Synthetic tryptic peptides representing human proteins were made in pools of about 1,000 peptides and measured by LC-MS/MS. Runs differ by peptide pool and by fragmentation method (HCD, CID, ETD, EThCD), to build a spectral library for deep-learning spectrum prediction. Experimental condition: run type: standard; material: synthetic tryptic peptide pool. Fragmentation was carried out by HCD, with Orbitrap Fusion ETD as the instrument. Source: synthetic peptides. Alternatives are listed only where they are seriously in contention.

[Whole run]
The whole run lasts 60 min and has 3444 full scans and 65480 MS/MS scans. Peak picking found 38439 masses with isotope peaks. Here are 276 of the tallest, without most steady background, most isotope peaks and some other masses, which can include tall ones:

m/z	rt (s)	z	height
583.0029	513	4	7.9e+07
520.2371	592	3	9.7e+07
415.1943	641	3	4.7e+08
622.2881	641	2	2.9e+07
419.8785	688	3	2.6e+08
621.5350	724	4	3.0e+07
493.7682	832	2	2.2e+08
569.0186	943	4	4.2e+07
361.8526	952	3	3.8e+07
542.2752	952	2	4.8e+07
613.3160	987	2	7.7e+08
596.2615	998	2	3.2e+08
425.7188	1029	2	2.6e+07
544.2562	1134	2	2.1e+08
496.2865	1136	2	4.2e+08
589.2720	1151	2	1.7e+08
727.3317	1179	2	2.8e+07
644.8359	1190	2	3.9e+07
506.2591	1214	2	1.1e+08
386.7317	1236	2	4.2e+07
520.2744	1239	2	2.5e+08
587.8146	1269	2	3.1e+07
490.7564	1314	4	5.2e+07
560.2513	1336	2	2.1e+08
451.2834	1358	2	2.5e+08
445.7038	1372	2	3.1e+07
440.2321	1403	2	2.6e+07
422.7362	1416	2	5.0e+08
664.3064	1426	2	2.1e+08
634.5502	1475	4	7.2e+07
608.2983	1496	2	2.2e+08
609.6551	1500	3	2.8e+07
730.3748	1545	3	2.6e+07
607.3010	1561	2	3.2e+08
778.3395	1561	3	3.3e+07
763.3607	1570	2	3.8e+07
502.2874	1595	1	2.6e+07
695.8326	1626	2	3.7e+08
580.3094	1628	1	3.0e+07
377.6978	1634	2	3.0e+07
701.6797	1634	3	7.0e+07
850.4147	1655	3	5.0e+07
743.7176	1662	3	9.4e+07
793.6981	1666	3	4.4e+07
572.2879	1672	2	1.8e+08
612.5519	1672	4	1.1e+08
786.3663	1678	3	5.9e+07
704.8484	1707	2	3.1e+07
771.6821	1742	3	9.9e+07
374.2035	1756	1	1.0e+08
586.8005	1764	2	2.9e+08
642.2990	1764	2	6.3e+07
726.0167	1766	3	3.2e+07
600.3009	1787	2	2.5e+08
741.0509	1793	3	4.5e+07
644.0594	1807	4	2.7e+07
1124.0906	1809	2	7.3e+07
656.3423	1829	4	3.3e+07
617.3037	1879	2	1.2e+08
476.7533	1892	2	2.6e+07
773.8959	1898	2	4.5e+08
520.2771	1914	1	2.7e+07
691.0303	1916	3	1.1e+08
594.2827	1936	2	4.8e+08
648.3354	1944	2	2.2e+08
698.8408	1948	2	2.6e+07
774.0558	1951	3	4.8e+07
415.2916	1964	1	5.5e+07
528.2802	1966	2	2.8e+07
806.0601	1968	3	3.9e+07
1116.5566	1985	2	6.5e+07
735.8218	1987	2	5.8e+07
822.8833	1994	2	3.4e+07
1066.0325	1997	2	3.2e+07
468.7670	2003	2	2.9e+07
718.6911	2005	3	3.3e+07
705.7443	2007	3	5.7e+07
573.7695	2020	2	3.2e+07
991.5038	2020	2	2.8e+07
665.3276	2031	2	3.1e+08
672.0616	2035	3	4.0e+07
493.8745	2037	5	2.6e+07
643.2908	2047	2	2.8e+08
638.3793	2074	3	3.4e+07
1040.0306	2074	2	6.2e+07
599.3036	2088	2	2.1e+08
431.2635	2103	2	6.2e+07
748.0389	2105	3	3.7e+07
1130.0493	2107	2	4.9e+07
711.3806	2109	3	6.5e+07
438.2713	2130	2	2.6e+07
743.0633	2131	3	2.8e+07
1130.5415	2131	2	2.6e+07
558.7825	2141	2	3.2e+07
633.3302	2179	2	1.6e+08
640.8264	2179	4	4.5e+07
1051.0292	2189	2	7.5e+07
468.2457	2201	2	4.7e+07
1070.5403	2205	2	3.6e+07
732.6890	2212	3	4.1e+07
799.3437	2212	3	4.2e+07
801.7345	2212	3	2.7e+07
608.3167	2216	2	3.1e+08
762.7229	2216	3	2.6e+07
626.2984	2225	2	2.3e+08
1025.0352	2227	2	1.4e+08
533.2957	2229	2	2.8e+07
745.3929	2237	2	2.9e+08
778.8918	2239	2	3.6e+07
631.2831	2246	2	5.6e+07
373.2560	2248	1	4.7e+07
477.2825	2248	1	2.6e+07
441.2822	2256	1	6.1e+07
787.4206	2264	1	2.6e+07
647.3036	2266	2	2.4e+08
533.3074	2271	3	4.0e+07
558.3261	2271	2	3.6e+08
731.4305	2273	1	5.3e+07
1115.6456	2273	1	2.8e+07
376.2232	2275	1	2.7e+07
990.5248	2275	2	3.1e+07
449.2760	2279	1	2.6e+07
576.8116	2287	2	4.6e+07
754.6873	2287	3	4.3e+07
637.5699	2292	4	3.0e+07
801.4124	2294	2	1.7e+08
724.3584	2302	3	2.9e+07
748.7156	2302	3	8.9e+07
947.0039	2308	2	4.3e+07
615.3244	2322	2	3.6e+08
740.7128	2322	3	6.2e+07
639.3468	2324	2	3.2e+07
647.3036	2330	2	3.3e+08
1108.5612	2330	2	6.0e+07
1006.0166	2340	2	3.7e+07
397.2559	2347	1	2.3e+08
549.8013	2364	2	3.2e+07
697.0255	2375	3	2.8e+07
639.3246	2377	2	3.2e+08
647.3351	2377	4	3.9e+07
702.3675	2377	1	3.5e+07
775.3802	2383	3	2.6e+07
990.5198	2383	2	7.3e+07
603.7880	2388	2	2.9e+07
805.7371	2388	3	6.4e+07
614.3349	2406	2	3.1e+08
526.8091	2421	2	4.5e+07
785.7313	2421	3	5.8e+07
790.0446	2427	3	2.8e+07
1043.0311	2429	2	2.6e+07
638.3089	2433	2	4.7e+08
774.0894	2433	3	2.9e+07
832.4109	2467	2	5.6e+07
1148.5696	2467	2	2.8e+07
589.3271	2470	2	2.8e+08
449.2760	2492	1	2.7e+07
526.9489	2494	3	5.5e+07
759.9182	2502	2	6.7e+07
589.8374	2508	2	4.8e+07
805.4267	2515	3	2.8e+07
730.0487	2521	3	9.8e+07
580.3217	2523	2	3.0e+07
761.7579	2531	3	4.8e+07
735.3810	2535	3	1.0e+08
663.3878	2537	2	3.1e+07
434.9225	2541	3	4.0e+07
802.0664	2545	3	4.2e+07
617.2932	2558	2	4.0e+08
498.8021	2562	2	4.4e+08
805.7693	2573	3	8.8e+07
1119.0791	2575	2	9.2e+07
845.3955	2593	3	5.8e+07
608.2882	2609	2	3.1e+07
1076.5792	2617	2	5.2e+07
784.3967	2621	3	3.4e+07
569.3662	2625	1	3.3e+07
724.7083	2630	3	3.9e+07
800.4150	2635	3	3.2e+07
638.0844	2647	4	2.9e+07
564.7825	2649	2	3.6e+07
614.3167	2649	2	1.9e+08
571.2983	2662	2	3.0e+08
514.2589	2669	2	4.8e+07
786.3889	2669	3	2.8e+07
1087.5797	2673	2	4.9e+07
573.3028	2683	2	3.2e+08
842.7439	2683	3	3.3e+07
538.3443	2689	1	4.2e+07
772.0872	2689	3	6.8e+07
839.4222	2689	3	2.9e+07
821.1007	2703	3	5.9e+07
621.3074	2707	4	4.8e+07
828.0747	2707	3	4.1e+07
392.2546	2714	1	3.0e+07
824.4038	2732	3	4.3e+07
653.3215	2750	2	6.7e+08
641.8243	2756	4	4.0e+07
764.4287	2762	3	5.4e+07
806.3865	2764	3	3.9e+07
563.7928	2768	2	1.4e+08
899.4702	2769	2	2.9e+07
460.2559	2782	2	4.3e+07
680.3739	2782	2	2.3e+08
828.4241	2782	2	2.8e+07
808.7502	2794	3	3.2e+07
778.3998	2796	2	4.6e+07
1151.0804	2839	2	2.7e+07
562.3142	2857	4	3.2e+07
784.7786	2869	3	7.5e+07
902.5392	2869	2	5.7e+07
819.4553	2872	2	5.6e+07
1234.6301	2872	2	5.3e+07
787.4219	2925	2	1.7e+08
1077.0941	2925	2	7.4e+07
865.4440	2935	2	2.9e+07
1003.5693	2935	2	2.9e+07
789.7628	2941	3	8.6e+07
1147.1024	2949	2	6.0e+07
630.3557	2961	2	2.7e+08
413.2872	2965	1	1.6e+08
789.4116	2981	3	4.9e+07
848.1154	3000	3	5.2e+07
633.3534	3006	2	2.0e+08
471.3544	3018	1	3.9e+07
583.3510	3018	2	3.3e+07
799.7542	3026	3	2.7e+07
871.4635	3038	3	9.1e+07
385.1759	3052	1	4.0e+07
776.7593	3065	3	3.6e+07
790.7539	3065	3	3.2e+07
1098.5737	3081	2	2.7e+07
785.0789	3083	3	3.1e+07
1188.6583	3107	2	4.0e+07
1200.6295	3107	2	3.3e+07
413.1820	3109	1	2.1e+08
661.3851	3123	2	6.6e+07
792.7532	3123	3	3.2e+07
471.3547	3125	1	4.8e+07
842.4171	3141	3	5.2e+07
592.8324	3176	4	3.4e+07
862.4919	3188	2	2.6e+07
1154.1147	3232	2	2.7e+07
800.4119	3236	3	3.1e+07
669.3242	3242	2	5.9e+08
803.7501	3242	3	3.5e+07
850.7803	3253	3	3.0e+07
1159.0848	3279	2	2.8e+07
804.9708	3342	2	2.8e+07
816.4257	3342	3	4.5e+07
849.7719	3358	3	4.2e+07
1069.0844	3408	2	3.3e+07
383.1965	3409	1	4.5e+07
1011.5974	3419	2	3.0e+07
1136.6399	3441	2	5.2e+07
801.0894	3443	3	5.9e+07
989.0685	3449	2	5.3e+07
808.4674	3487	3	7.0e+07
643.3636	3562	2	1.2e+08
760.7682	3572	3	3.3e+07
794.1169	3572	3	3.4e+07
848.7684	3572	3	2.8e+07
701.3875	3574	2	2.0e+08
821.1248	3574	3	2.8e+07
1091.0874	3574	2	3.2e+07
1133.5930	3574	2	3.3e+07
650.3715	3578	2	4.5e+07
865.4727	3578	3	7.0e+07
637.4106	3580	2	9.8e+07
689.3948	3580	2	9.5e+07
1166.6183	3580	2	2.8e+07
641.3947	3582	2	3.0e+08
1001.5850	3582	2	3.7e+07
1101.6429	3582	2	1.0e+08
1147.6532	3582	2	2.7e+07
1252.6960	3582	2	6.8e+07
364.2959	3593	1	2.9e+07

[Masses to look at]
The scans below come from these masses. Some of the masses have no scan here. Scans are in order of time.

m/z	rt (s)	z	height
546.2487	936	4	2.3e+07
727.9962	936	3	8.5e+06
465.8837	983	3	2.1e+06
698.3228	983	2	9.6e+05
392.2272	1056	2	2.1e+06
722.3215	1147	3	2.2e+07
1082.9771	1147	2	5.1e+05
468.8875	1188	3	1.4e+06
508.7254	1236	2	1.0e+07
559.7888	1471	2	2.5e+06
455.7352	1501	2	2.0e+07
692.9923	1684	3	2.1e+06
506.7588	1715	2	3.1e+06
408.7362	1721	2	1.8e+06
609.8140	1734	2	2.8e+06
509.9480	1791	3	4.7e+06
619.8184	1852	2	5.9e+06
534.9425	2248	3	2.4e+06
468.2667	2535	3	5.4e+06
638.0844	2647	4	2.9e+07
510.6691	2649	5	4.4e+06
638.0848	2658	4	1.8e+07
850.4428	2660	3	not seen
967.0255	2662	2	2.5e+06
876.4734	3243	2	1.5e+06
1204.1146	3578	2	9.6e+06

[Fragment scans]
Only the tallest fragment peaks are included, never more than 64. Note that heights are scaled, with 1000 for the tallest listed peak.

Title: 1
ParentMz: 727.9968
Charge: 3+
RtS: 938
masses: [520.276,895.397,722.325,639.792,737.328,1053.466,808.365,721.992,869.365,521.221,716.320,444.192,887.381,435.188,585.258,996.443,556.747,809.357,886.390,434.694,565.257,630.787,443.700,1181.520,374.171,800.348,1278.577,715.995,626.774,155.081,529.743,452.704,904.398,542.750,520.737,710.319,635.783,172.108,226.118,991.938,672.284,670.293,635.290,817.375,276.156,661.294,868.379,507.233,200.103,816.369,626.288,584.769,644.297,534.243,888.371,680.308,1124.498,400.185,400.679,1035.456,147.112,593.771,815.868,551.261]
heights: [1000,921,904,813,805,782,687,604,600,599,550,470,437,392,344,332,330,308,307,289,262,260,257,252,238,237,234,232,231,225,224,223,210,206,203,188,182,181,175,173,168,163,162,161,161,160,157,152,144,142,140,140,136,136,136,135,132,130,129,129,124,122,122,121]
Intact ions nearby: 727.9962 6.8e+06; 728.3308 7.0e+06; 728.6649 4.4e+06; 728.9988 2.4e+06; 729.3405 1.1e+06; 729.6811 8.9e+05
Match: QASQHHGASPGAGTSAGC[Carbamidomethyl]PFEK
Match probability: 99%
Fragment ions: 147.112 is y1, 155.081 is internal PG, 172.108 is a2, 200.103 is b2, 226.118 is internal PGA, 276.156 is y2, 374.171 is internal PFE, 400.185 is b8-H2O(2+), 400.679 is b8-NH3(2+), 443.700 is b9-H2O(2+), 444.192 is b9-NH3(2+), 452.704 is b9(2+), 520.276 is y4, 520.737 is b11-H2O(2+), 521.221 is b11-NH3(2+), 529.743 is b11(2+), 534.243 is b5-H2O, 556.747 is b12-NH3(2+), 565.257 is b12(2+), 584.769 is b13-H2O(2+), 585.258 is b13-NH3(2+), 593.771 is b13(2+), 630.787 is y13-H2O(2+), 635.290 is b14-H2O(2+), 635.783 is b14-NH3(2+), 639.792 is y13(2+), 644.297 is b14(2+), 672.284 is b6-NH3, 680.308 is y5, 710.319 is y15-NH3(2+), 721.992 is p-H2O(3+), 722.325 is p-NH3(3+), 737.328 is y6, 800.348 is b8-NH3, 808.365 is y7, 809.357 is y7 M+1, 815.868 is y17(2+), 816.369 is y17(2+) M+1, 817.375 is b8, 886.390 is b9-H2O, 887.381 is b9-NH3, 888.371 is b9-NH3 M+1, 895.397 is y8, 904.398 is b9, 991.938 is y20(2+), 996.443 is y9, 1035.456 is y10-H2O, 1053.466 is y10, 1124.498 is y11, 1181.520 is y12, 1278.577 is y13

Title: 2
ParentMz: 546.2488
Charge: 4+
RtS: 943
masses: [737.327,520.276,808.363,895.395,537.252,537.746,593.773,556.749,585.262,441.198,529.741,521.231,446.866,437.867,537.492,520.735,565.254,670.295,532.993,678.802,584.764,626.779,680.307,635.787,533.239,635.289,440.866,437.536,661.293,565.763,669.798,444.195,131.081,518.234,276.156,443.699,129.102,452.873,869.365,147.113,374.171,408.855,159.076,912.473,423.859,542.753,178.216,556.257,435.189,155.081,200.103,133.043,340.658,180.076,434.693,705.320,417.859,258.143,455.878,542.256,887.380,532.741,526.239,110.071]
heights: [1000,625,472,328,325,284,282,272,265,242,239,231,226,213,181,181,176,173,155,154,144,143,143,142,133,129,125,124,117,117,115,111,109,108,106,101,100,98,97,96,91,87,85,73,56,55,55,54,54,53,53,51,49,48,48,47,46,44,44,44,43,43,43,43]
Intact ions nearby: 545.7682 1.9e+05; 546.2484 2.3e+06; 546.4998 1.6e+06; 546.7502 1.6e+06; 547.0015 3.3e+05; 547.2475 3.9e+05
The same neutral mass as scan 1, in a different charge state and at about the same time. Recurring here: scan 1's b13(2+), y1, y2, y4, y5, y6, y7 and y8.
Match: QASQHHGASPGAGTSAGC[Carbamidomethyl]PFEK
Match probability: 99%
Fragment ions: 110.071 is imm(H), 129.102 is y1-H2O, 131.081 is internal AS-CO, 133.043 is imm(C(cam)), 147.113 is y1, 155.081 is internal PG, 159.076 is internal AS, 200.103 is b2, 258.143 is y2-H2O, 276.156 is y2, 340.658 is y5(2+), 374.171 is internal PFE, 443.699 is b9-H2O(2+), 444.195 is b9-NH3(2+), 518.234 is y10-H2O(2+), 520.276 is y4, 520.735 is b11-H2O(2+), 521.231 is b11-NH3(2+), 529.741 is b11(2+), 556.257 is b12-H2O(2+), 556.749 is b12-NH3(2+), 565.254 is b12(2+), 565.763 is b12(2+) M+1, 584.764 is b13-H2O(2+), 585.262 is b13-NH3(2+), 593.773 is b13(2+), 635.289 is b14-H2O(2+), 635.787 is b14-NH3(2+), 678.802 is b15-H2O(2+), 680.307 is y5, 737.327 is y6, 808.363 is y7, 887.380 is b9-NH3, 895.395 is y8

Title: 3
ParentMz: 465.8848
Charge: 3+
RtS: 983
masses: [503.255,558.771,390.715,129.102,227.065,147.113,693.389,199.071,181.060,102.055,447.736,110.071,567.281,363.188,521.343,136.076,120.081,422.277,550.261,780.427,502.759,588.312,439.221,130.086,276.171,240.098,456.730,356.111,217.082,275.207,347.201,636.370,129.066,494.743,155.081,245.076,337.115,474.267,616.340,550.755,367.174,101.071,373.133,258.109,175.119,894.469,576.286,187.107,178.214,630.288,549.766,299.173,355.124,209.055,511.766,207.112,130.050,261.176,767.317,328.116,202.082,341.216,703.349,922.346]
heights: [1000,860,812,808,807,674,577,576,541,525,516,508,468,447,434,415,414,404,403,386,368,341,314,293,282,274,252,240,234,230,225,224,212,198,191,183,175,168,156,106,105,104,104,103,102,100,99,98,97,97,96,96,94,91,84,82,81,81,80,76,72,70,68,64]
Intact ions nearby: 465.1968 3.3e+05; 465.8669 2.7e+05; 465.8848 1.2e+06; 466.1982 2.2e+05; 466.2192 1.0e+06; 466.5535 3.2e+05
Match: EDEQNSGDVFKK
Match probability: 99%
Fragment ions: 101.071 is imm(Q), 102.055 is a1, 120.081 is imm(F), 129.102 is y1-H2O, 130.086 is y1-NH3, 147.113 is y1, 202.082 is internal NS, 217.082 is a2, 227.065 is b2-H2O, 240.098 is internal EQ-H2O, 245.076 is b2, 258.109 is internal EQ, 261.176 is y4(2+), 275.207 is y2, 276.171 is internal FK, 347.201 is y6(2+), 355.124 is internal DEQ-H2O, 356.111 is b3-H2O, 373.133 is internal DEQ, 390.715 is y7(2+), 422.277 is y3, 439.221 is y8-NH3(2+), 447.736 is y8(2+), 502.759 is y9-H2O(2+), 503.255 is y9-NH3(2+), 511.766 is y9(2+), 521.343 is y4, 567.281 is y10-H2O(2+), 576.286 is y10(2+), 636.370 is y5, 693.389 is y6, 780.427 is y7, 894.469 is y8

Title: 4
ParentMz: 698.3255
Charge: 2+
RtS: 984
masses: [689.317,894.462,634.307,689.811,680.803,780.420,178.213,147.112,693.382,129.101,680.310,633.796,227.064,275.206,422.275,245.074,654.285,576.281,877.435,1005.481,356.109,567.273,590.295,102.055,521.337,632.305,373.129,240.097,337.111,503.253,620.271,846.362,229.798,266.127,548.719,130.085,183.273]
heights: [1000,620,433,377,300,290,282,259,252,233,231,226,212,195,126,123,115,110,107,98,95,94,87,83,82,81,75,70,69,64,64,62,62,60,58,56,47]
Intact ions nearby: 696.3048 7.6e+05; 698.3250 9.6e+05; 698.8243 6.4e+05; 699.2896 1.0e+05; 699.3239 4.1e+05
The same neutral mass as scan 3, at another charge and at about the same time. Shared peaks include scan 3's y1, y2, y3, y4, y6, y7, y8 and y10(2+).
Match: EDEQNSGDVFKK
Match probability: 99%
Fragment ions: 102.055 is a1, 129.101 is y1-H2O, 130.085 is y1-NH3, 147.112 is y1, 227.064 is b2-H2O, 245.074 is b2, 275.206 is y2, 356.109 is b3-H2O, 373.129 is internal DEQ, 422.275 is y3, 503.253 is y9-NH3(2+), 521.337 is y4, 567.273 is y10-H2O(2+), 576.281 is y10(2+), 633.796 is y11(2+), 689.317 is p-H2O(2+), 689.811 is p-NH3(2+), 693.382 is y6, 780.420 is y7, 877.435 is y8-NH3, 894.462 is y8, 1005.481 is y9-NH3

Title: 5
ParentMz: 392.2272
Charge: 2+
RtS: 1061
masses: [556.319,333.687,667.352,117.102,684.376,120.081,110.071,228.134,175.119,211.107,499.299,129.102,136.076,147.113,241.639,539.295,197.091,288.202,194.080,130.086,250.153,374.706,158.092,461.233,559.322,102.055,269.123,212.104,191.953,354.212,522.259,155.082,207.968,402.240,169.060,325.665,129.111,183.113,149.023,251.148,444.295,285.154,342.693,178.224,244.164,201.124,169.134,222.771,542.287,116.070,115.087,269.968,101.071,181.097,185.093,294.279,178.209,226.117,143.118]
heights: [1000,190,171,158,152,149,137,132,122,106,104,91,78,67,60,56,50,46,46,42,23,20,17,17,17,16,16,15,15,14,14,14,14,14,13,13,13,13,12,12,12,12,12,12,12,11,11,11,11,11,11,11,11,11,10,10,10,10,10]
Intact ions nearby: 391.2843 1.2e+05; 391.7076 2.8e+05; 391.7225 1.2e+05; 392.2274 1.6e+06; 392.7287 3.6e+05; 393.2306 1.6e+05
Match: VQGPNLR
Match probability: 99%
Fragment ions: 101.071 is imm(Q), 129.111 is imm(R), 155.082 is internal GP, 158.092 is y1-NH3, 175.119 is y1, 211.107 is b2-NH3, 212.104 is internal PN, 228.134 is b2, 241.639 is y4-NH3(2+), 250.153 is y4(2+), 269.123 is internal GPN, 285.154 is b3, 288.202 is y2, 342.693 is y6(2+), 402.240 is y3, 499.299 is y4, 539.295 is y5-NH3, 556.319 is y5, 667.352 is y6-NH3, 684.376 is y6

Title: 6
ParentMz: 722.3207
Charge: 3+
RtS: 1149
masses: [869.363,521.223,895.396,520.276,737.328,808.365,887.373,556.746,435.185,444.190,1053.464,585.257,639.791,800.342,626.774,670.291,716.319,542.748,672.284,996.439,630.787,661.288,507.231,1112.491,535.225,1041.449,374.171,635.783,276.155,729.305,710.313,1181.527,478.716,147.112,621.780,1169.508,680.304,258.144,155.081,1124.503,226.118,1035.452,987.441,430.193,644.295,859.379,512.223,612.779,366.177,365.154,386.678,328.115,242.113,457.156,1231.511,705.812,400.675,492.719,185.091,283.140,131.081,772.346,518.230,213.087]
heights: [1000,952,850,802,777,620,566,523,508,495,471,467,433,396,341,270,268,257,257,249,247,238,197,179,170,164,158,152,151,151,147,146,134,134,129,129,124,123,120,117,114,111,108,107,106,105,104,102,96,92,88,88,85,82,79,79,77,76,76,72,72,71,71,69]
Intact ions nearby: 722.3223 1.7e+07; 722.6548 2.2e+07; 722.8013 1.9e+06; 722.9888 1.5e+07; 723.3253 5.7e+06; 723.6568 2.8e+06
Compared with scan 2, the neutral mass is about 17.03 Da lighter. The peaks in common include scan 2's y1, y2, y4, y5, y6, y7 and y8. Shifted by that mass, divided by the ion's charge: that scan's b11(2+) to 521.223, b12(2+) to 556.746, b13(2+) to 585.257.
Match: [Gln->pyro-Glu]-QASQHHGASPGAGTSAGC[Carbamidomethyl]PFEK
Match probability: 99%
Fragment ions: 147.112 is y1, 155.081 is a2, 185.091 is internal SP, 226.118 is internal PGA, 242.113 is a3, 258.144 is y2-H2O, 276.155 is y2, 283.140 is internal PGAG, 365.154 is b7(2+), 374.171 is internal PFE, 400.675 is b8(2+), 435.185 is b9-H2O(2+), 444.190 is b9(2+), 492.719 is b10(2+), 507.231 is a5, 512.223 is b11-H2O(2+), 518.230 is y10-H2O(2+), 520.276 is y4, 521.223 is b11(2+), 535.225 is b5, 556.746 is b12(2+), 585.257 is b13(2+), 626.774 is b14-H2O(2+), 630.787 is y13-H2O(2+), 635.783 is b14(2+), 639.791 is y13(2+), 644.295 is a6, 670.291 is b15-H2O(2+), 672.284 is b6, 680.304 is y5, 705.812 is b16-H2O(2+), 710.313 is y15-NH3(2+), 716.319 is p-H2O(3+), 729.305 is b7, 737.328 is y6, 772.346 is a8, 800.342 is b8, 808.365 is y7, 859.379 is a9, 869.363 is b9-H2O, 887.373 is b9, 895.396 is y8, 996.439 is y9, 1035.452 is y10-H2O, 1041.449 is b11, 1053.464 is y10, 1112.491 is b12, 1124.503 is y11, 1169.508 is b13, 1181.527 is y12

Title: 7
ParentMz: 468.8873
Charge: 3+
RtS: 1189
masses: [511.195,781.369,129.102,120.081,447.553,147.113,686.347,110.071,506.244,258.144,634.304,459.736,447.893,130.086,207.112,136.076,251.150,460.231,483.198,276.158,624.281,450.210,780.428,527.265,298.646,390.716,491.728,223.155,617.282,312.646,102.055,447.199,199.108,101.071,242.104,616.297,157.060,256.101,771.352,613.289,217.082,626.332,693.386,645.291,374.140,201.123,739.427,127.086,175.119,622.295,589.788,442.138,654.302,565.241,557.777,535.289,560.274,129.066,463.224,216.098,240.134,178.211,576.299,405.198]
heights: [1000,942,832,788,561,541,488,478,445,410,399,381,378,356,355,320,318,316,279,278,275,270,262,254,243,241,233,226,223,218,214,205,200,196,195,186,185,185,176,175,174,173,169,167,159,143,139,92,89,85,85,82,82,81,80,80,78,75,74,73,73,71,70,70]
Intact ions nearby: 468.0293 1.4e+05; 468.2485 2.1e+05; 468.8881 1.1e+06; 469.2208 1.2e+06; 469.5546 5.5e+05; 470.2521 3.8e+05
Match: PEM[Oxidation]HIFQTEEK
Match probability: 99%
Fragment ions: 101.071 is imm(Q), 102.055 is imm(E), 110.071 is imm(H), 120.081 is imm(F), 129.102 is y1-H2O, 130.086 is y1-NH3, 147.113 is y1, 199.108 is a2, 223.155 is internal HI-CO, 251.150 is internal HI, 256.101 is b4(2+), 258.144 is y2-H2O, 276.158 is y2, 312.646 is b5(2+), 374.140 is b3, 405.198 is y3, 447.199 is b4-CH4SO, 447.553 is p-CH4SO(3+), 447.893 is p-CH4SO(3+) M+1, 450.210 is b7(2+), 463.224 is p-NH3(3+), 483.198 is a4, 491.728 is b8-H2O(2+), 506.244 is y4, 511.195 is b4, 557.777 is y9-CH4SO(2+), 560.274 is b5-CH4SO, 565.241 is b9(2+), 589.788 is y9(2+), 616.297 is y5-H2O, 617.282 is y5-NH3, 622.295 is y10-CH4SO(2+), 624.281 is b5, 634.304 is y5, 645.291 is y10-H2O(2+), 654.302 is y10(2+), 771.352 is b6, 781.369 is y6

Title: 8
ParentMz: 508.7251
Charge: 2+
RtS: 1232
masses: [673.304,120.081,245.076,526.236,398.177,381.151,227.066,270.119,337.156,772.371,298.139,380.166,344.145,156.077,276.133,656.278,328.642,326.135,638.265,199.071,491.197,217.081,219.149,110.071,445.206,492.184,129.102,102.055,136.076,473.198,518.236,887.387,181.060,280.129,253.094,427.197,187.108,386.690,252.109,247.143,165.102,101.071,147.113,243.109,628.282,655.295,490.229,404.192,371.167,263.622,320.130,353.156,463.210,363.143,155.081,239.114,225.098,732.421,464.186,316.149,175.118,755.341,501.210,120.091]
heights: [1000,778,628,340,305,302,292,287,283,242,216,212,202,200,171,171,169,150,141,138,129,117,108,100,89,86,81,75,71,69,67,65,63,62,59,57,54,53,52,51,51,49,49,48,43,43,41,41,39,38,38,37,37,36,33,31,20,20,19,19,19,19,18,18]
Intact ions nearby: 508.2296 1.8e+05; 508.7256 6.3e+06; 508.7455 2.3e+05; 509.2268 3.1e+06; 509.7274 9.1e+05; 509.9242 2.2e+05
Match: EDVFQQNH
Match probability: 99%
Fragment ions: 101.071 is imm(Q), 102.055 is a1, 110.071 is imm(H), 120.081 is imm(F), 156.077 is y1, 217.081 is a2, 219.149 is internal VF-CO, 227.066 is b2-H2O, 243.109 is internal QN, 245.076 is b2, 247.143 is internal VF, 252.109 is y2-H2O, 253.094 is y2-NH3, 263.622 is y4(2+), 270.119 is y2, 276.133 is internal FQ, 316.149 is a3, 326.135 is b3-H2O, 328.642 is y5-NH3(2+), 337.156 is y5(2+), 344.145 is b3, 371.167 is internal QQN, 380.166 is y3-H2O, 381.151 is y3-NH3, 386.690 is y6(2+), 398.177 is y3, 404.192 is internal FQQ, 473.198 is b4-H2O, 490.229 is internal DVFQ, 518.236 is internal FQQN, 526.236 is y4, 656.278 is y5-NH3, 673.304 is y5, 755.341 is y6-NH3, 772.371 is y6

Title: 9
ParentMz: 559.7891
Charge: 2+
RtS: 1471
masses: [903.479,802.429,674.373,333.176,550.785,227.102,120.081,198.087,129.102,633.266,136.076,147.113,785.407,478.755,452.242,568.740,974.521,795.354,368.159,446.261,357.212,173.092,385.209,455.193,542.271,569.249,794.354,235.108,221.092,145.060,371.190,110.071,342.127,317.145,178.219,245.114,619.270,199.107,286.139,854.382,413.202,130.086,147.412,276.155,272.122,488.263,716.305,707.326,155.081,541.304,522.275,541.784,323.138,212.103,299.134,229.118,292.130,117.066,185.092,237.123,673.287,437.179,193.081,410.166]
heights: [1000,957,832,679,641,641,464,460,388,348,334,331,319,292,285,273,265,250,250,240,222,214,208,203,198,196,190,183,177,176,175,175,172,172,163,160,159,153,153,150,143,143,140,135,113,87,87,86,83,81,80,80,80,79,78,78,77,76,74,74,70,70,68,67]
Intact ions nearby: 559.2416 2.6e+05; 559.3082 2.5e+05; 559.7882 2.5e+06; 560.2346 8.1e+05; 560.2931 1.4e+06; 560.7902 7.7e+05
Match: GSATQDLIGEK
Match probability: 99%
Fragment ions: 117.066 is a2, 129.102 is y1-H2O, 130.086 is y1-NH3, 145.060 is b2, 147.113 is y1, 155.081 is internal AT-H2O, 173.092 is internal AT, 198.087 is b3-H2O, 229.118 is internal DL, 276.155 is y2, 299.134 is b4-H2O, 317.145 is b4, 333.176 is y3, 446.261 is y4, 452.242 is y8(2+), 478.755 is y9-H2O(2+), 522.275 is y10-H2O(2+), 550.785 is p-H2O(2+), 674.373 is y6, 785.407 is y7-NH3, 802.429 is y7, 903.479 is y8, 974.521 is y9

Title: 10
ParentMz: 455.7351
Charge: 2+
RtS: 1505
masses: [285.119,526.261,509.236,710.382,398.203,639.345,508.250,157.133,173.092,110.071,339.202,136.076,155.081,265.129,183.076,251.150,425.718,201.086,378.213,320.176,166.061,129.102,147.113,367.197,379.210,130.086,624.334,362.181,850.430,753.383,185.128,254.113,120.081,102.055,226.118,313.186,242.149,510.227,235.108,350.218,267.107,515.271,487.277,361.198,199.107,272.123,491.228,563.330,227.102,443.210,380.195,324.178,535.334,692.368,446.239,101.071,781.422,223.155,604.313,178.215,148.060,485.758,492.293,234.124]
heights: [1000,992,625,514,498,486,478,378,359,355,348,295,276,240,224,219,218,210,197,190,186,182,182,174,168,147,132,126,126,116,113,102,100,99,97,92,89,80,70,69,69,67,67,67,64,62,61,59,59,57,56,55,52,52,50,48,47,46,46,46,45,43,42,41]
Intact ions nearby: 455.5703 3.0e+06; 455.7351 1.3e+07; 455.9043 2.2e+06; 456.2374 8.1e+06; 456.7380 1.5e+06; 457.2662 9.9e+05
Match: EAAIQLHE
Match probability: 99%
Fragment ions: 101.071 is imm(Q), 102.055 is a1, 110.071 is imm(H), 148.060 is y1, 157.133 is internal AI-CO, 173.092 is a2, 183.076 is b2-H2O, 185.128 is internal AI, 201.086 is b2, 223.155 is internal LH-CO, 242.149 is internal IQ, 251.150 is internal LH, 254.113 is b3-H2O, 267.107 is y2-H2O, 272.123 is b3, 285.119 is y2, 313.186 is internal AIQ, 320.176 is y5(2+), 367.197 is b4-H2O, 379.210 is internal QLH, 380.195 is y3-H2O, 398.203 is y3, 492.293 is internal IQLH, 508.250 is y4-H2O, 509.236 is y4-NH3, 526.261 is y4, 639.345 is y5, 692.368 is y6-H2O, 710.382 is y6, 781.422 is y7

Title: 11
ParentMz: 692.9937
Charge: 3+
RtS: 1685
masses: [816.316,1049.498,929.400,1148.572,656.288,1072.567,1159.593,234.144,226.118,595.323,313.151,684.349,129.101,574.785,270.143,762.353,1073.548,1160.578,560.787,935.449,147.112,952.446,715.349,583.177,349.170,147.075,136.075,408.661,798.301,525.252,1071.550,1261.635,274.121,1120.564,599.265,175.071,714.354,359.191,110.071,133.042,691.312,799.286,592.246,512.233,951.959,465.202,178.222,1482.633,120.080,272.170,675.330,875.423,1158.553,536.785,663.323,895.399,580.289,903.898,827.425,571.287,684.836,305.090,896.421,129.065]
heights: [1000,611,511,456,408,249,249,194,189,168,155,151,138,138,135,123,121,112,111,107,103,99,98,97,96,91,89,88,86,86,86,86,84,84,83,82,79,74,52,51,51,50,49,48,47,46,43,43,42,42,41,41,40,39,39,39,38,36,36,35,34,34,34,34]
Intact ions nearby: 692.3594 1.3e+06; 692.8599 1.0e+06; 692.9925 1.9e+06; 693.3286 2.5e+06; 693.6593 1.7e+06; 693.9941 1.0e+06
Match: SSLAVHPAGDNVIC[Carbamidomethyl]GSYDSK
Match probability: 99%
Fragment ions: 110.071 is imm(H), 129.065 is internal AG, 129.101 is y1-H2O, 133.042 is imm(C(cam)), 136.075 is imm(Y), 147.075 is a2, 147.112 is y1, 175.071 is b2, 226.118 is internal PAG, 234.144 is y2, 270.143 is b3-H2O, 274.121 is internal IC[Carbamidomethyl], 305.090 is internal C[Carbamidomethyl]GS, 349.170 is y3, 359.191 is b4, 408.661 is y7(2+), 465.202 is y8(2+), 512.233 is y4, 525.252 is b11(2+), 574.785 is b12(2+), 595.323 is b6, 599.265 is y5, 656.288 is y6, 798.301 is y7-H2O, 799.286 is y7-NH3, 816.316 is y7, 895.399 is y17(2+), 929.400 is y8, 935.449 is b10, 951.959 is y18(2+), 952.446 is y18(2+) M+1, 1049.498 is b11, 1120.564 is a12, 1148.572 is b12, 1261.635 is b13, 1482.633 is y14

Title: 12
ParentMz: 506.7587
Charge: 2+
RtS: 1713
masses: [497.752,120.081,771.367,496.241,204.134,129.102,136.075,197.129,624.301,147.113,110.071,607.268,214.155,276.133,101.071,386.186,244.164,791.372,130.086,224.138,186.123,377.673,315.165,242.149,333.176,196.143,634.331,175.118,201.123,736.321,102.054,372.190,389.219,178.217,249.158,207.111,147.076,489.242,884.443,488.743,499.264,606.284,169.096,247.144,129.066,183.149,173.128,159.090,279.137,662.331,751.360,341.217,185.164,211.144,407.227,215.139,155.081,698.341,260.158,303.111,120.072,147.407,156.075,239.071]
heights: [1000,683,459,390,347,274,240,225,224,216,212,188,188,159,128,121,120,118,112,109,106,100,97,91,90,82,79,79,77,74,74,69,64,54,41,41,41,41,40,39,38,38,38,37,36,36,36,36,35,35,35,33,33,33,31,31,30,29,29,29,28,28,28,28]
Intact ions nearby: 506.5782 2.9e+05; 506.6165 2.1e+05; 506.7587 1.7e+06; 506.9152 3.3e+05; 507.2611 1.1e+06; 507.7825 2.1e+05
Match: QLFQYEGK
Match probability: 99%
Fragment ions: 101.071 is a1, 102.054 is imm(E), 120.081 is imm(F), 129.102 is y1-H2O, 130.086 is y1-NH3, 136.075 is imm(Y), 147.113 is y1, 186.123 is y2-H2O, 204.134 is y2, 214.155 is a2, 224.138 is b2-H2O, 242.149 is b2, 276.133 is internal FQ, 315.165 is y3-H2O, 333.176 is y3, 372.190 is b3-NH3, 377.673 is y6-NH3(2+), 386.186 is y6(2+), 389.219 is b3, 496.241 is y4, 497.752 is p-H2O(2+), 499.264 is b4-H2O, 606.284 is y5-H2O, 607.268 is y5-NH3, 624.301 is y5, 662.331 is b5-H2O, 771.367 is y6, 791.372 is b6-H2O, 884.443 is y7

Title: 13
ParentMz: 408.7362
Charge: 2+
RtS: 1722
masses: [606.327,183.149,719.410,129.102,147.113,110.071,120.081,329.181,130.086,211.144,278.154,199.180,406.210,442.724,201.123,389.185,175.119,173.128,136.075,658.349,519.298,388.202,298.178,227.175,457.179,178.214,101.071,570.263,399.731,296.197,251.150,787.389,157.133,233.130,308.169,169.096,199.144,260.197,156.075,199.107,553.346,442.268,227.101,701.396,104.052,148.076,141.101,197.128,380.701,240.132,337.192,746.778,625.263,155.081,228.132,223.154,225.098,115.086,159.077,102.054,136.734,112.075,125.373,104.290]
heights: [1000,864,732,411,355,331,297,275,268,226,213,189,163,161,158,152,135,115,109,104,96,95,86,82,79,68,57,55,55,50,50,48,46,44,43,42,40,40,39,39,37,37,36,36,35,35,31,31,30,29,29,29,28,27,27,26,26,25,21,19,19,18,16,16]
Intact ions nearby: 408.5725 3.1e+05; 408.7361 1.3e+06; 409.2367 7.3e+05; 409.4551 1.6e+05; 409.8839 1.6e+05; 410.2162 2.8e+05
Match: PLSIQMK
Match probability: 98%
Fragment ions: 101.071 is imm(Q), 104.052 is imm(M), 129.102 is y1-H2O, 130.086 is y1-NH3, 147.113 is y1, 173.128 is internal LS-CO, 183.149 is a2, 201.123 is internal LS, 211.144 is b2, 278.154 is y2, 298.178 is b3, 329.181 is internal SIQ, 388.202 is y3-H2O, 389.185 is y3-NH3, 399.731 is p-H2O(2+), 406.210 is y3, 442.268 is internal LSIQ, 519.298 is y4, 606.327 is y5, 701.396 is y6-H2O, 719.410 is y6

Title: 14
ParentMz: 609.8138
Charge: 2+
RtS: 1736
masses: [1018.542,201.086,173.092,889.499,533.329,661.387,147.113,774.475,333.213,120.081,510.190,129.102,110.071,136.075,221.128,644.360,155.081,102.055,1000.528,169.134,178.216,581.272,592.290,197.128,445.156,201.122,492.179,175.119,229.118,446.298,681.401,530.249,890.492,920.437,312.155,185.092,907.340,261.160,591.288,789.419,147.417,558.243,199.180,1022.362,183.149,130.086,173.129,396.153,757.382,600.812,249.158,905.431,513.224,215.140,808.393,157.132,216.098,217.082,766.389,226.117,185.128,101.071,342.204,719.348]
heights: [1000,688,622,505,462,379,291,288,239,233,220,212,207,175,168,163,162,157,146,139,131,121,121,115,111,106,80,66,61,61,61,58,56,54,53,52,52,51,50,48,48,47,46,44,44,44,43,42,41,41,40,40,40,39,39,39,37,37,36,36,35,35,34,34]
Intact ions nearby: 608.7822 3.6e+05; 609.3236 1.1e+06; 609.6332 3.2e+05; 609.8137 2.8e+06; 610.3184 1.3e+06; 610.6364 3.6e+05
Match: AEEDLQSLSVK
Match probability: 99%
Fragment ions: 101.071 is imm(Q), 102.055 is imm(E), 129.102 is y1-H2O, 130.086 is y1-NH3, 147.113 is y1, 173.092 is a2, 173.129 is internal SL-CO, 201.086 is b2, 201.122 is internal SL, 216.098 is internal QS, 229.118 is internal DL, 333.213 is y3, 445.156 is b4, 446.298 is y4, 530.249 is a5, 533.329 is y5, 558.243 is b5, 600.812 is p-H2O(2+), 644.360 is y6-NH3, 661.387 is y6, 774.475 is y7, 889.499 is y8, 890.492 is y8 M+1, 1000.528 is y9-H2O, 1018.542 is y9

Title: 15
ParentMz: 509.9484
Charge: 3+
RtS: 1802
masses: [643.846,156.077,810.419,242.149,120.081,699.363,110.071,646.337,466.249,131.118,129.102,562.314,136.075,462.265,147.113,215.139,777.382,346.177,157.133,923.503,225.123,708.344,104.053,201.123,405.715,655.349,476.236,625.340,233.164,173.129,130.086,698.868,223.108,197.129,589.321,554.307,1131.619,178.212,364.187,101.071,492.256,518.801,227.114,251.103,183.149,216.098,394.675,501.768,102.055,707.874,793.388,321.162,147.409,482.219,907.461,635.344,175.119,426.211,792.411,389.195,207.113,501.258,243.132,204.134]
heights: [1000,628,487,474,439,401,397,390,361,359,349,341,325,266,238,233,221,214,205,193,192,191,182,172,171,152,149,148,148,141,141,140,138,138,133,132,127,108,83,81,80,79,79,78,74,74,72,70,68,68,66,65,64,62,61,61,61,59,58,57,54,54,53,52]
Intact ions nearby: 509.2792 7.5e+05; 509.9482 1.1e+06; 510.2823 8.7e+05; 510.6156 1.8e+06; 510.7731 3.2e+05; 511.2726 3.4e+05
Match: IQYSLLGQAKQAAH
Match probability: 99%
Fragment ions: 101.071 is imm(Q), 110.071 is imm(H), 136.075 is imm(Y), 156.077 is y1, 173.129 is internal SL-CO, 201.123 is internal SL, 223.108 is internal YS-CO, 225.123 is b2-NH3, 227.114 is y2, 242.149 is b2, 251.103 is internal YS, 346.177 is internal YSL-H2O, 364.187 is internal YSL, 405.715 is y8(2+), 426.211 is y4, 518.801 is y10(2+), 554.307 is y5, 562.314 is y11(2+), 625.340 is y6, 643.846 is y12(2+), 698.868 is y13-H2O(2+), 699.363 is y13-NH3(2+), 707.874 is y13(2+), 793.388 is y8-NH3, 810.419 is y8, 923.503 is y9

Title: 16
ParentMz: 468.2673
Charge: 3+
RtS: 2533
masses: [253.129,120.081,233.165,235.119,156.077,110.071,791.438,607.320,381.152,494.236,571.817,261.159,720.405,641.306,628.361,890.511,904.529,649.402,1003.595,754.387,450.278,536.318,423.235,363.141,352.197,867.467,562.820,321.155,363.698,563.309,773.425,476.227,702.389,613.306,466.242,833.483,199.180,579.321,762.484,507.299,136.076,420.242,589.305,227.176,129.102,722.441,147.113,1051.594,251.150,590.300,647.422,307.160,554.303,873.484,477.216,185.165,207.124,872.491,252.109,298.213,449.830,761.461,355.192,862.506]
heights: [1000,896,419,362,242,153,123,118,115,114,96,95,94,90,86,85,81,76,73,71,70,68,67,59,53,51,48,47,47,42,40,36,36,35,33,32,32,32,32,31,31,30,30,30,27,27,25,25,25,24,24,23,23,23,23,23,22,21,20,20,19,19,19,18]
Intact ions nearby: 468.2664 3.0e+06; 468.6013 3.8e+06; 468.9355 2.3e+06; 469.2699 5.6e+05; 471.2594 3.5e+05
Match: FLENHLLLAVPH
Match probability: 99%
Fragment ions: 110.071 is imm(H), 120.081 is imm(F), 156.077 is y1, 199.180 is internal LL-CO, 227.176 is internal LL, 233.165 is a2, 235.119 is y2-H2O, 251.150 is internal HL, 252.109 is internal NH, 253.129 is y2, 261.159 is b2, 298.213 is internal LLA, 321.155 is b5(2+), 352.197 is y3, 363.141 is internal ENH-H2O, 381.152 is internal ENH, 423.235 is y4, 450.278 is y8(2+), 494.236 is internal LENH, 507.299 is y9(2+), 536.318 is y5, 563.309 is y10-NH3(2+), 571.817 is y10(2+), 613.306 is a5, 628.361 is y11(2+), 641.306 is b5, 649.402 is y6, 754.387 is b6, 762.484 is y7, 867.467 is b7, 1051.594 is b9

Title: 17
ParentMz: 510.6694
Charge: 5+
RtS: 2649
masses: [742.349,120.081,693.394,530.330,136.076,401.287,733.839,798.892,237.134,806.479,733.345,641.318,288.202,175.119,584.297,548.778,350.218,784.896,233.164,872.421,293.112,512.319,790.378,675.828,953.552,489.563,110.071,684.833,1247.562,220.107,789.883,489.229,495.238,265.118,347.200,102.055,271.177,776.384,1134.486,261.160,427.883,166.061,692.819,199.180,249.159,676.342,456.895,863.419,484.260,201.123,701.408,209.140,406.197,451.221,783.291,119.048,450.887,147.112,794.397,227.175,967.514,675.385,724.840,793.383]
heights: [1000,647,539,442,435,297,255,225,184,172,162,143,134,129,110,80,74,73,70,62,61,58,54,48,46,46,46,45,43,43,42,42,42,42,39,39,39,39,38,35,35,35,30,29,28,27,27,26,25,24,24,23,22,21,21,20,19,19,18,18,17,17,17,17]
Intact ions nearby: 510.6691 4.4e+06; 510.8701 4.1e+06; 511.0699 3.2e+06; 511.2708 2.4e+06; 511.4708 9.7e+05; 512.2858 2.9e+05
Match: VHITLHHEEANSDIFLYEILR
Match probability: 99%
Fragment ions: 102.055 is imm(E), 110.071 is imm(H), 120.081 is imm(F), 136.076 is imm(Y), 175.119 is y1, 199.180 is internal IL-CO, 209.140 is a2, 227.175 is internal IL, 233.164 is internal IF-CO, 237.134 is b2, 261.160 is internal IF, 265.118 is internal YE-CO, 271.177 is y2-NH3, 288.202 is y2, 293.112 is internal YE, 347.200 is y5(2+), 350.218 is b3, 401.287 is y3, 406.197 is internal LYE, 427.883 is b11(3+), 456.895 is b12(3+), 484.260 is b8(2+), 495.238 is b13(3+), 512.319 is y4-H2O, 530.330 is y4, 548.778 is b9(2+), 584.297 is b10(2+), 641.318 is b11(2+), 675.385 is y5-H2O, 675.828 is b12-H2O(2+), 684.833 is b12(2+), 693.394 is y5, 701.408 is b6, 733.345 is b13-H2O(2+), 733.839 is b13-NH3(2+), 742.349 is b13(2+), 789.883 is b14-H2O(2+), 790.378 is b14-NH3(2+), 798.892 is b14(2+), 806.479 is y6, 863.419 is b15-H2O(2+), 872.421 is b15(2+), 953.552 is y7, 967.514 is b8

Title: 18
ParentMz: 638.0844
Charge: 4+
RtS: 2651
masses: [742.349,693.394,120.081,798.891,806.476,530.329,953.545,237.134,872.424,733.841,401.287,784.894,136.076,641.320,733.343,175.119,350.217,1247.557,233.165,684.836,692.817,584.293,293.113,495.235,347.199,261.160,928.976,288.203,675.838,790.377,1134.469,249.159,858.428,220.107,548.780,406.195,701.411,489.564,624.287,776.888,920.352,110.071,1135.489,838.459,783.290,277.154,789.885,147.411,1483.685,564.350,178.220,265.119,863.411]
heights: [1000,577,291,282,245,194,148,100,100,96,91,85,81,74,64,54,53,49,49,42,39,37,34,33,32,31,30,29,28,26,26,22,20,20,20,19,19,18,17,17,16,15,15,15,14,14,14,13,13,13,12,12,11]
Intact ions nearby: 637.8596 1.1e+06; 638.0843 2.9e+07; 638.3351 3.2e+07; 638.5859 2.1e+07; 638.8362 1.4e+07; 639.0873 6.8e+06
The same neutral mass as scan 17, in a different charge state and at about the same time. Shared peaks include scan 17's y1, y2, y3, y4, y5, y5(2+), y6 and y7.
Match: VHITLHHEEANSDIFLYEILR
Match probability: 99%
Fragment ions: 110.071 is imm(H), 120.081 is imm(F), 136.076 is imm(Y), 175.119 is y1, 233.165 is internal IF-CO, 237.134 is b2, 249.159 is internal LY-CO, 261.160 is internal IF, 265.119 is internal YE-CO, 277.154 is internal LY, 288.203 is y2, 293.113 is internal YE, 347.199 is y5(2+), 350.217 is b3, 401.287 is y3, 406.195 is internal LYE, 495.235 is b13(3+), 530.329 is y4, 548.780 is b9(2+), 564.350 is b5, 584.293 is b10(2+), 641.320 is b11(2+), 684.836 is b12(2+), 693.394 is y5, 701.411 is b6, 733.343 is b13-H2O(2+), 733.841 is b13-NH3(2+), 742.349 is b13(2+), 789.885 is b14-H2O(2+), 790.377 is b14-NH3(2+), 798.891 is b14(2+), 806.476 is y6, 838.459 is b7, 863.411 is b15-H2O(2+), 872.424 is b15(2+), 953.545 is y7, 1483.685 is b13

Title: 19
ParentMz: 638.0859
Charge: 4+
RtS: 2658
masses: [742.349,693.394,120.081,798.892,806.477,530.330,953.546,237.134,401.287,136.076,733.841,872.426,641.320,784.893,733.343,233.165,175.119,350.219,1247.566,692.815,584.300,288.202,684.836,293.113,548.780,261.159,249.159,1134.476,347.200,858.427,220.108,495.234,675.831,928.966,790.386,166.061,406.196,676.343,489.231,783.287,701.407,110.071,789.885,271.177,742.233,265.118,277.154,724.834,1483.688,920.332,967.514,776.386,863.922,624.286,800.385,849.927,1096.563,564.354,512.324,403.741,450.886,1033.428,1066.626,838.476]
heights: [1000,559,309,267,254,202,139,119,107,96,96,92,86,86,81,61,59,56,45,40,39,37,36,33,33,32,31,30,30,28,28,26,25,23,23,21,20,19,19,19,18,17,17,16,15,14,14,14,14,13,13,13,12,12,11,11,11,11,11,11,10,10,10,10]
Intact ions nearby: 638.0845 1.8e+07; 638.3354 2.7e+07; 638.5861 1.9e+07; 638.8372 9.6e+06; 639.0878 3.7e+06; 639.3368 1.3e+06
Same neutral mass as scan 17, at another charge and at about the same time. Recurring here: scan 17's y1, y2, y3, y4, y5, y5(2+), y6 and y7.
Match: VHITLHHEEANSDIFLYEILR
Match probability: 99%
Fragment ions: 110.071 is imm(H), 120.081 is imm(F), 136.076 is imm(Y), 175.119 is y1, 233.165 is internal IF-CO, 237.134 is b2, 249.159 is internal LY-CO, 261.159 is internal IF, 265.118 is internal YE-CO, 271.177 is y2-NH3, 277.154 is internal LY, 288.202 is y2, 293.113 is internal YE, 347.200 is y5(2+), 350.219 is b3, 401.287 is y3, 403.741 is y6(2+), 406.196 is internal LYE, 495.234 is b13(3+), 512.324 is y4-H2O, 530.330 is y4, 548.780 is b9(2+), 564.354 is b5, 584.300 is b10(2+), 641.320 is b11(2+), 675.831 is b12-H2O(2+), 676.343 is b12-H2O(2+) M+1, 684.836 is b12(2+), 693.394 is y5, 701.407 is b6, 733.343 is b13-H2O(2+), 733.841 is b13-NH3(2+), 742.349 is b13(2+), 789.885 is b14-H2O(2+), 790.386 is b14-NH3(2+), 798.892 is b14(2+), 806.477 is y6, 838.476 is b7, 872.426 is b15(2+), 928.966 is b16(2+), 953.546 is y7, 967.514 is b8, 1066.626 is y8, 1483.688 is b13

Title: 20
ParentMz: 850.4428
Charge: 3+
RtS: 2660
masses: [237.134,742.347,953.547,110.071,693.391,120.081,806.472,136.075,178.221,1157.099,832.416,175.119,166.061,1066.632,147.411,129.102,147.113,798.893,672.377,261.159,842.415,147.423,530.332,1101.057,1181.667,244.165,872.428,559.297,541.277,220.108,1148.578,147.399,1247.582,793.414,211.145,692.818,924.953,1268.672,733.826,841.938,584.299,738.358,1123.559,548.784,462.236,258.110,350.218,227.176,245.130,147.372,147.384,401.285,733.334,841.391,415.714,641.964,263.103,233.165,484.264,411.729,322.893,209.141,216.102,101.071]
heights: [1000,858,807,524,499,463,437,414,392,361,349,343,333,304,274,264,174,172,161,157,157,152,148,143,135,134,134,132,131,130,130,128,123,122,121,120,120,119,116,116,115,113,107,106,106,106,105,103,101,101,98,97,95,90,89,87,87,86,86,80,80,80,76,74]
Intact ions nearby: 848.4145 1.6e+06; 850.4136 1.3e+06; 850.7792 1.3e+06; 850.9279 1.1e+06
Same neutral mass as scan 18, at another charge and at about the same time. The peaks in common include that scan's b14(2+), b15(2+), y1, y3, y4, y5, y6 and y7.
Match: VHITLHHEEANSDIFLYEILR
Match probability: 99%
Fragment ions: 110.071 is imm(H), 120.081 is imm(F), 136.075 is imm(Y), 175.119 is y1, 209.141 is a2, 227.176 is internal IL, 233.165 is internal IF-CO, 237.134 is b2, 261.159 is internal IF, 350.218 is b3, 401.285 is y3, 484.264 is b8(2+), 530.332 is y4, 548.784 is b9(2+), 584.299 is b10(2+), 693.391 is y5, 733.334 is b13-H2O(2+), 733.826 is b13-NH3(2+), 742.347 is b13(2+), 798.893 is b14(2+), 806.472 is y6, 872.428 is b15(2+), 924.953 is y15(2+), 953.547 is y7, 1066.632 is y8, 1148.578 is y19-NH3(2+), 1157.099 is y19(2+), 1181.667 is y9, 1268.672 is y10

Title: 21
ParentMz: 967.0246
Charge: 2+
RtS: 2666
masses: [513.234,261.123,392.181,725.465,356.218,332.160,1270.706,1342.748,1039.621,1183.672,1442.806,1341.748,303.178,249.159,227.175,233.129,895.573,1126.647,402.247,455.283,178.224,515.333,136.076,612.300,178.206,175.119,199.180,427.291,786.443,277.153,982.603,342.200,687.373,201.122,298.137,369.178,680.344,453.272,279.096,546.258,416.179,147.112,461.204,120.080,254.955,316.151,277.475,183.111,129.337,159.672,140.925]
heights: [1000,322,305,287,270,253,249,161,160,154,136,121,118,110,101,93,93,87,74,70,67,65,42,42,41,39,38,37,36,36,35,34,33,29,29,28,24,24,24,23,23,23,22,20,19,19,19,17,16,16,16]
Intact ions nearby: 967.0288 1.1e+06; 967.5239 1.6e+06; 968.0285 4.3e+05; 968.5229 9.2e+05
Match: IYDVTASGSGSGLPLLVQR
Match probability: 99%
Fragment ions: 136.076 is imm(Y), 175.119 is y1, 183.111 is internal VT-H2O, 199.180 is internal LL-CO, 201.122 is internal VT, 227.175 is internal LL, 249.159 is a2, 277.153 is b2, 279.096 is internal YD, 298.137 is internal DVT-H2O, 303.178 is y2, 316.151 is internal DVT, 392.181 is b3, 402.247 is y3, 515.333 is y4, 725.465 is y6, 895.573 is y8, 982.603 is y9, 1039.621 is y10, 1126.647 is y11, 1183.672 is y12, 1270.706 is y13, 1341.748 is y14, 1342.748 is y14 M+1, 1442.806 is y15

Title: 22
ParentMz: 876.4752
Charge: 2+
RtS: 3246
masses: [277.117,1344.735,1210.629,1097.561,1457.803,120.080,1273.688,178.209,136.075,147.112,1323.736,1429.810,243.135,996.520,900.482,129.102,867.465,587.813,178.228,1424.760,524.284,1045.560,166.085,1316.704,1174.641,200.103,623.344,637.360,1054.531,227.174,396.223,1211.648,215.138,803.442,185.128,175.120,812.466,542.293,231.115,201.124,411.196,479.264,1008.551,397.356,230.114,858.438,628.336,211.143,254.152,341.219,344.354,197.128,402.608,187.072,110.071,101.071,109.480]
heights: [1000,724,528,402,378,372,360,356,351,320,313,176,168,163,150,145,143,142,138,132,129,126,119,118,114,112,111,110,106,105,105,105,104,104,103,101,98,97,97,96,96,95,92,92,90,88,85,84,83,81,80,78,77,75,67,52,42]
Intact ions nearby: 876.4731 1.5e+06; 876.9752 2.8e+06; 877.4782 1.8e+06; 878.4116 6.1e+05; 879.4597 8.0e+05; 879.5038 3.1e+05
Match: AGAQTLLTFRDVAIEF
Match probability: 90%
Fragment ions: 101.071 is a2, 120.080 is imm(F), 166.085 is y1, 185.128 is internal AI, 197.128 is internal TL-H2O, 200.103 is b3, 215.138 is internal TL, 227.174 is internal LL, 230.114 is internal QT, 243.135 is internal IE, 277.117 is y2-H2O, 411.196 is b5-H2O, 479.264 is y4, 524.284 is b6-H2O, 542.293 is b6, 587.813 is b11(2+), 628.336 is b12-H2O(2+), 637.360 is b12(2+), 803.442 is y14-H2O(2+), 812.466 is y14(2+), 867.465 is p-H2O(2+), 996.520 is y8, 1097.561 is y9, 1174.641 is b11, 1210.629 is y10, 1211.648 is y10 M+1, 1273.688 is b12, 1323.736 is y11, 1344.735 is b13, 1424.760 is y12, 1429.810 is a14, 1457.803 is b14

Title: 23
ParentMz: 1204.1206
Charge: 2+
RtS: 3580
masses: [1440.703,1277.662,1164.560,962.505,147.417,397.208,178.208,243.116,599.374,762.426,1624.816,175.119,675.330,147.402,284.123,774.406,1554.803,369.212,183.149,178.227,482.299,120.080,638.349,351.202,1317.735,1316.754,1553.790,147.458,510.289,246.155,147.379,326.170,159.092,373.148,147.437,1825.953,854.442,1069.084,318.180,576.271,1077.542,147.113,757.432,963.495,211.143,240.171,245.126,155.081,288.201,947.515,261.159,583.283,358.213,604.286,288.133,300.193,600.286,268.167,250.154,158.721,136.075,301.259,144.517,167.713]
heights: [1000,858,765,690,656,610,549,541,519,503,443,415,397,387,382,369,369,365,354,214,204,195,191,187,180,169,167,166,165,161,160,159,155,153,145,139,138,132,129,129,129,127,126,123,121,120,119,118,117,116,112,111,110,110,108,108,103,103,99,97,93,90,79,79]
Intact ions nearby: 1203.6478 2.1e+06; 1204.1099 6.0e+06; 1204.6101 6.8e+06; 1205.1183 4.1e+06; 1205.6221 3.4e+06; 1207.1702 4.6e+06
Match: WEGPISLALYLSDAEAQQFLR
Match probability: 99%
Fragment ions: 120.080 is imm(F), 136.075 is imm(Y), 159.092 is imm(W), 175.119 is y1, 268.167 is internal GPI, 284.123 is internal EGP, 288.133 is a2, 288.201 is y2, 373.148 is b3, 397.208 is internal EGPI, 482.299 is internal PISLA, 583.283 is b5, 762.426 is y6, 854.442 is b8, 962.505 is y8, 963.495 is y8 M+1, 1077.542 is y9, 1164.560 is y10, 1277.662 is y11, 1440.703 is y12, 1553.790 is y13, 1624.816 is y14

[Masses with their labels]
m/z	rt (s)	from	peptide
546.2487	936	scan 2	QASQHHGASPGAGTSAGC[Carbamidomethyl]PFEK
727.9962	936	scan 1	QASQHHGASPGAGTSAGC[Carbamidomethyl]PFEK
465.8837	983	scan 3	EDEQNSGDVFKK
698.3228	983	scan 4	EDEQNSGDVFKK
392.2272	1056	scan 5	VQGPNLR
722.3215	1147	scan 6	[Gln->pyro-Glu]-QASQHHGASPGAGTSAGC[Carbamidomethyl]PFEK
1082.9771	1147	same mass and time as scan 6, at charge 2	[Gln->pyro-Glu]-QASQHHGASPGAGTSAGC[Carbamidomethyl]PFEK
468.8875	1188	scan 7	PEM[Oxidation]HIFQTEEK
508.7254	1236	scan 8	EDVFQQNH
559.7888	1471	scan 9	GSATQDLIGEK
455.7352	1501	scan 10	EAAIQLHE
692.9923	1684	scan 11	SSLAVHPAGDNVIC[Carbamidomethyl]GSYDSK
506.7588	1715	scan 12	QLFQYEGK
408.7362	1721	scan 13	PLSIQMK
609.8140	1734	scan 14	AEEDLQSLSVK
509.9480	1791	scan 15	IQYSLLGQAKQAAH
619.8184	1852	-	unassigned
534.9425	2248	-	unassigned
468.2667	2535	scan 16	FLENHLLLAVPH
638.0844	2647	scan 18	VHITLHHEEANSDIFLYEILR
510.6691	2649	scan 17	VHITLHHEEANSDIFLYEILR
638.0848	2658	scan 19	VHITLHHEEANSDIFLYEILR
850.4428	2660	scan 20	VHITLHHEEANSDIFLYEILR
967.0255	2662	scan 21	IYDVTASGSGSGLPLLVQR
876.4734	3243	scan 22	AGAQTLLTFRDVAIEF
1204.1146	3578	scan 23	WEGPISLALYLSDAEAQQFLR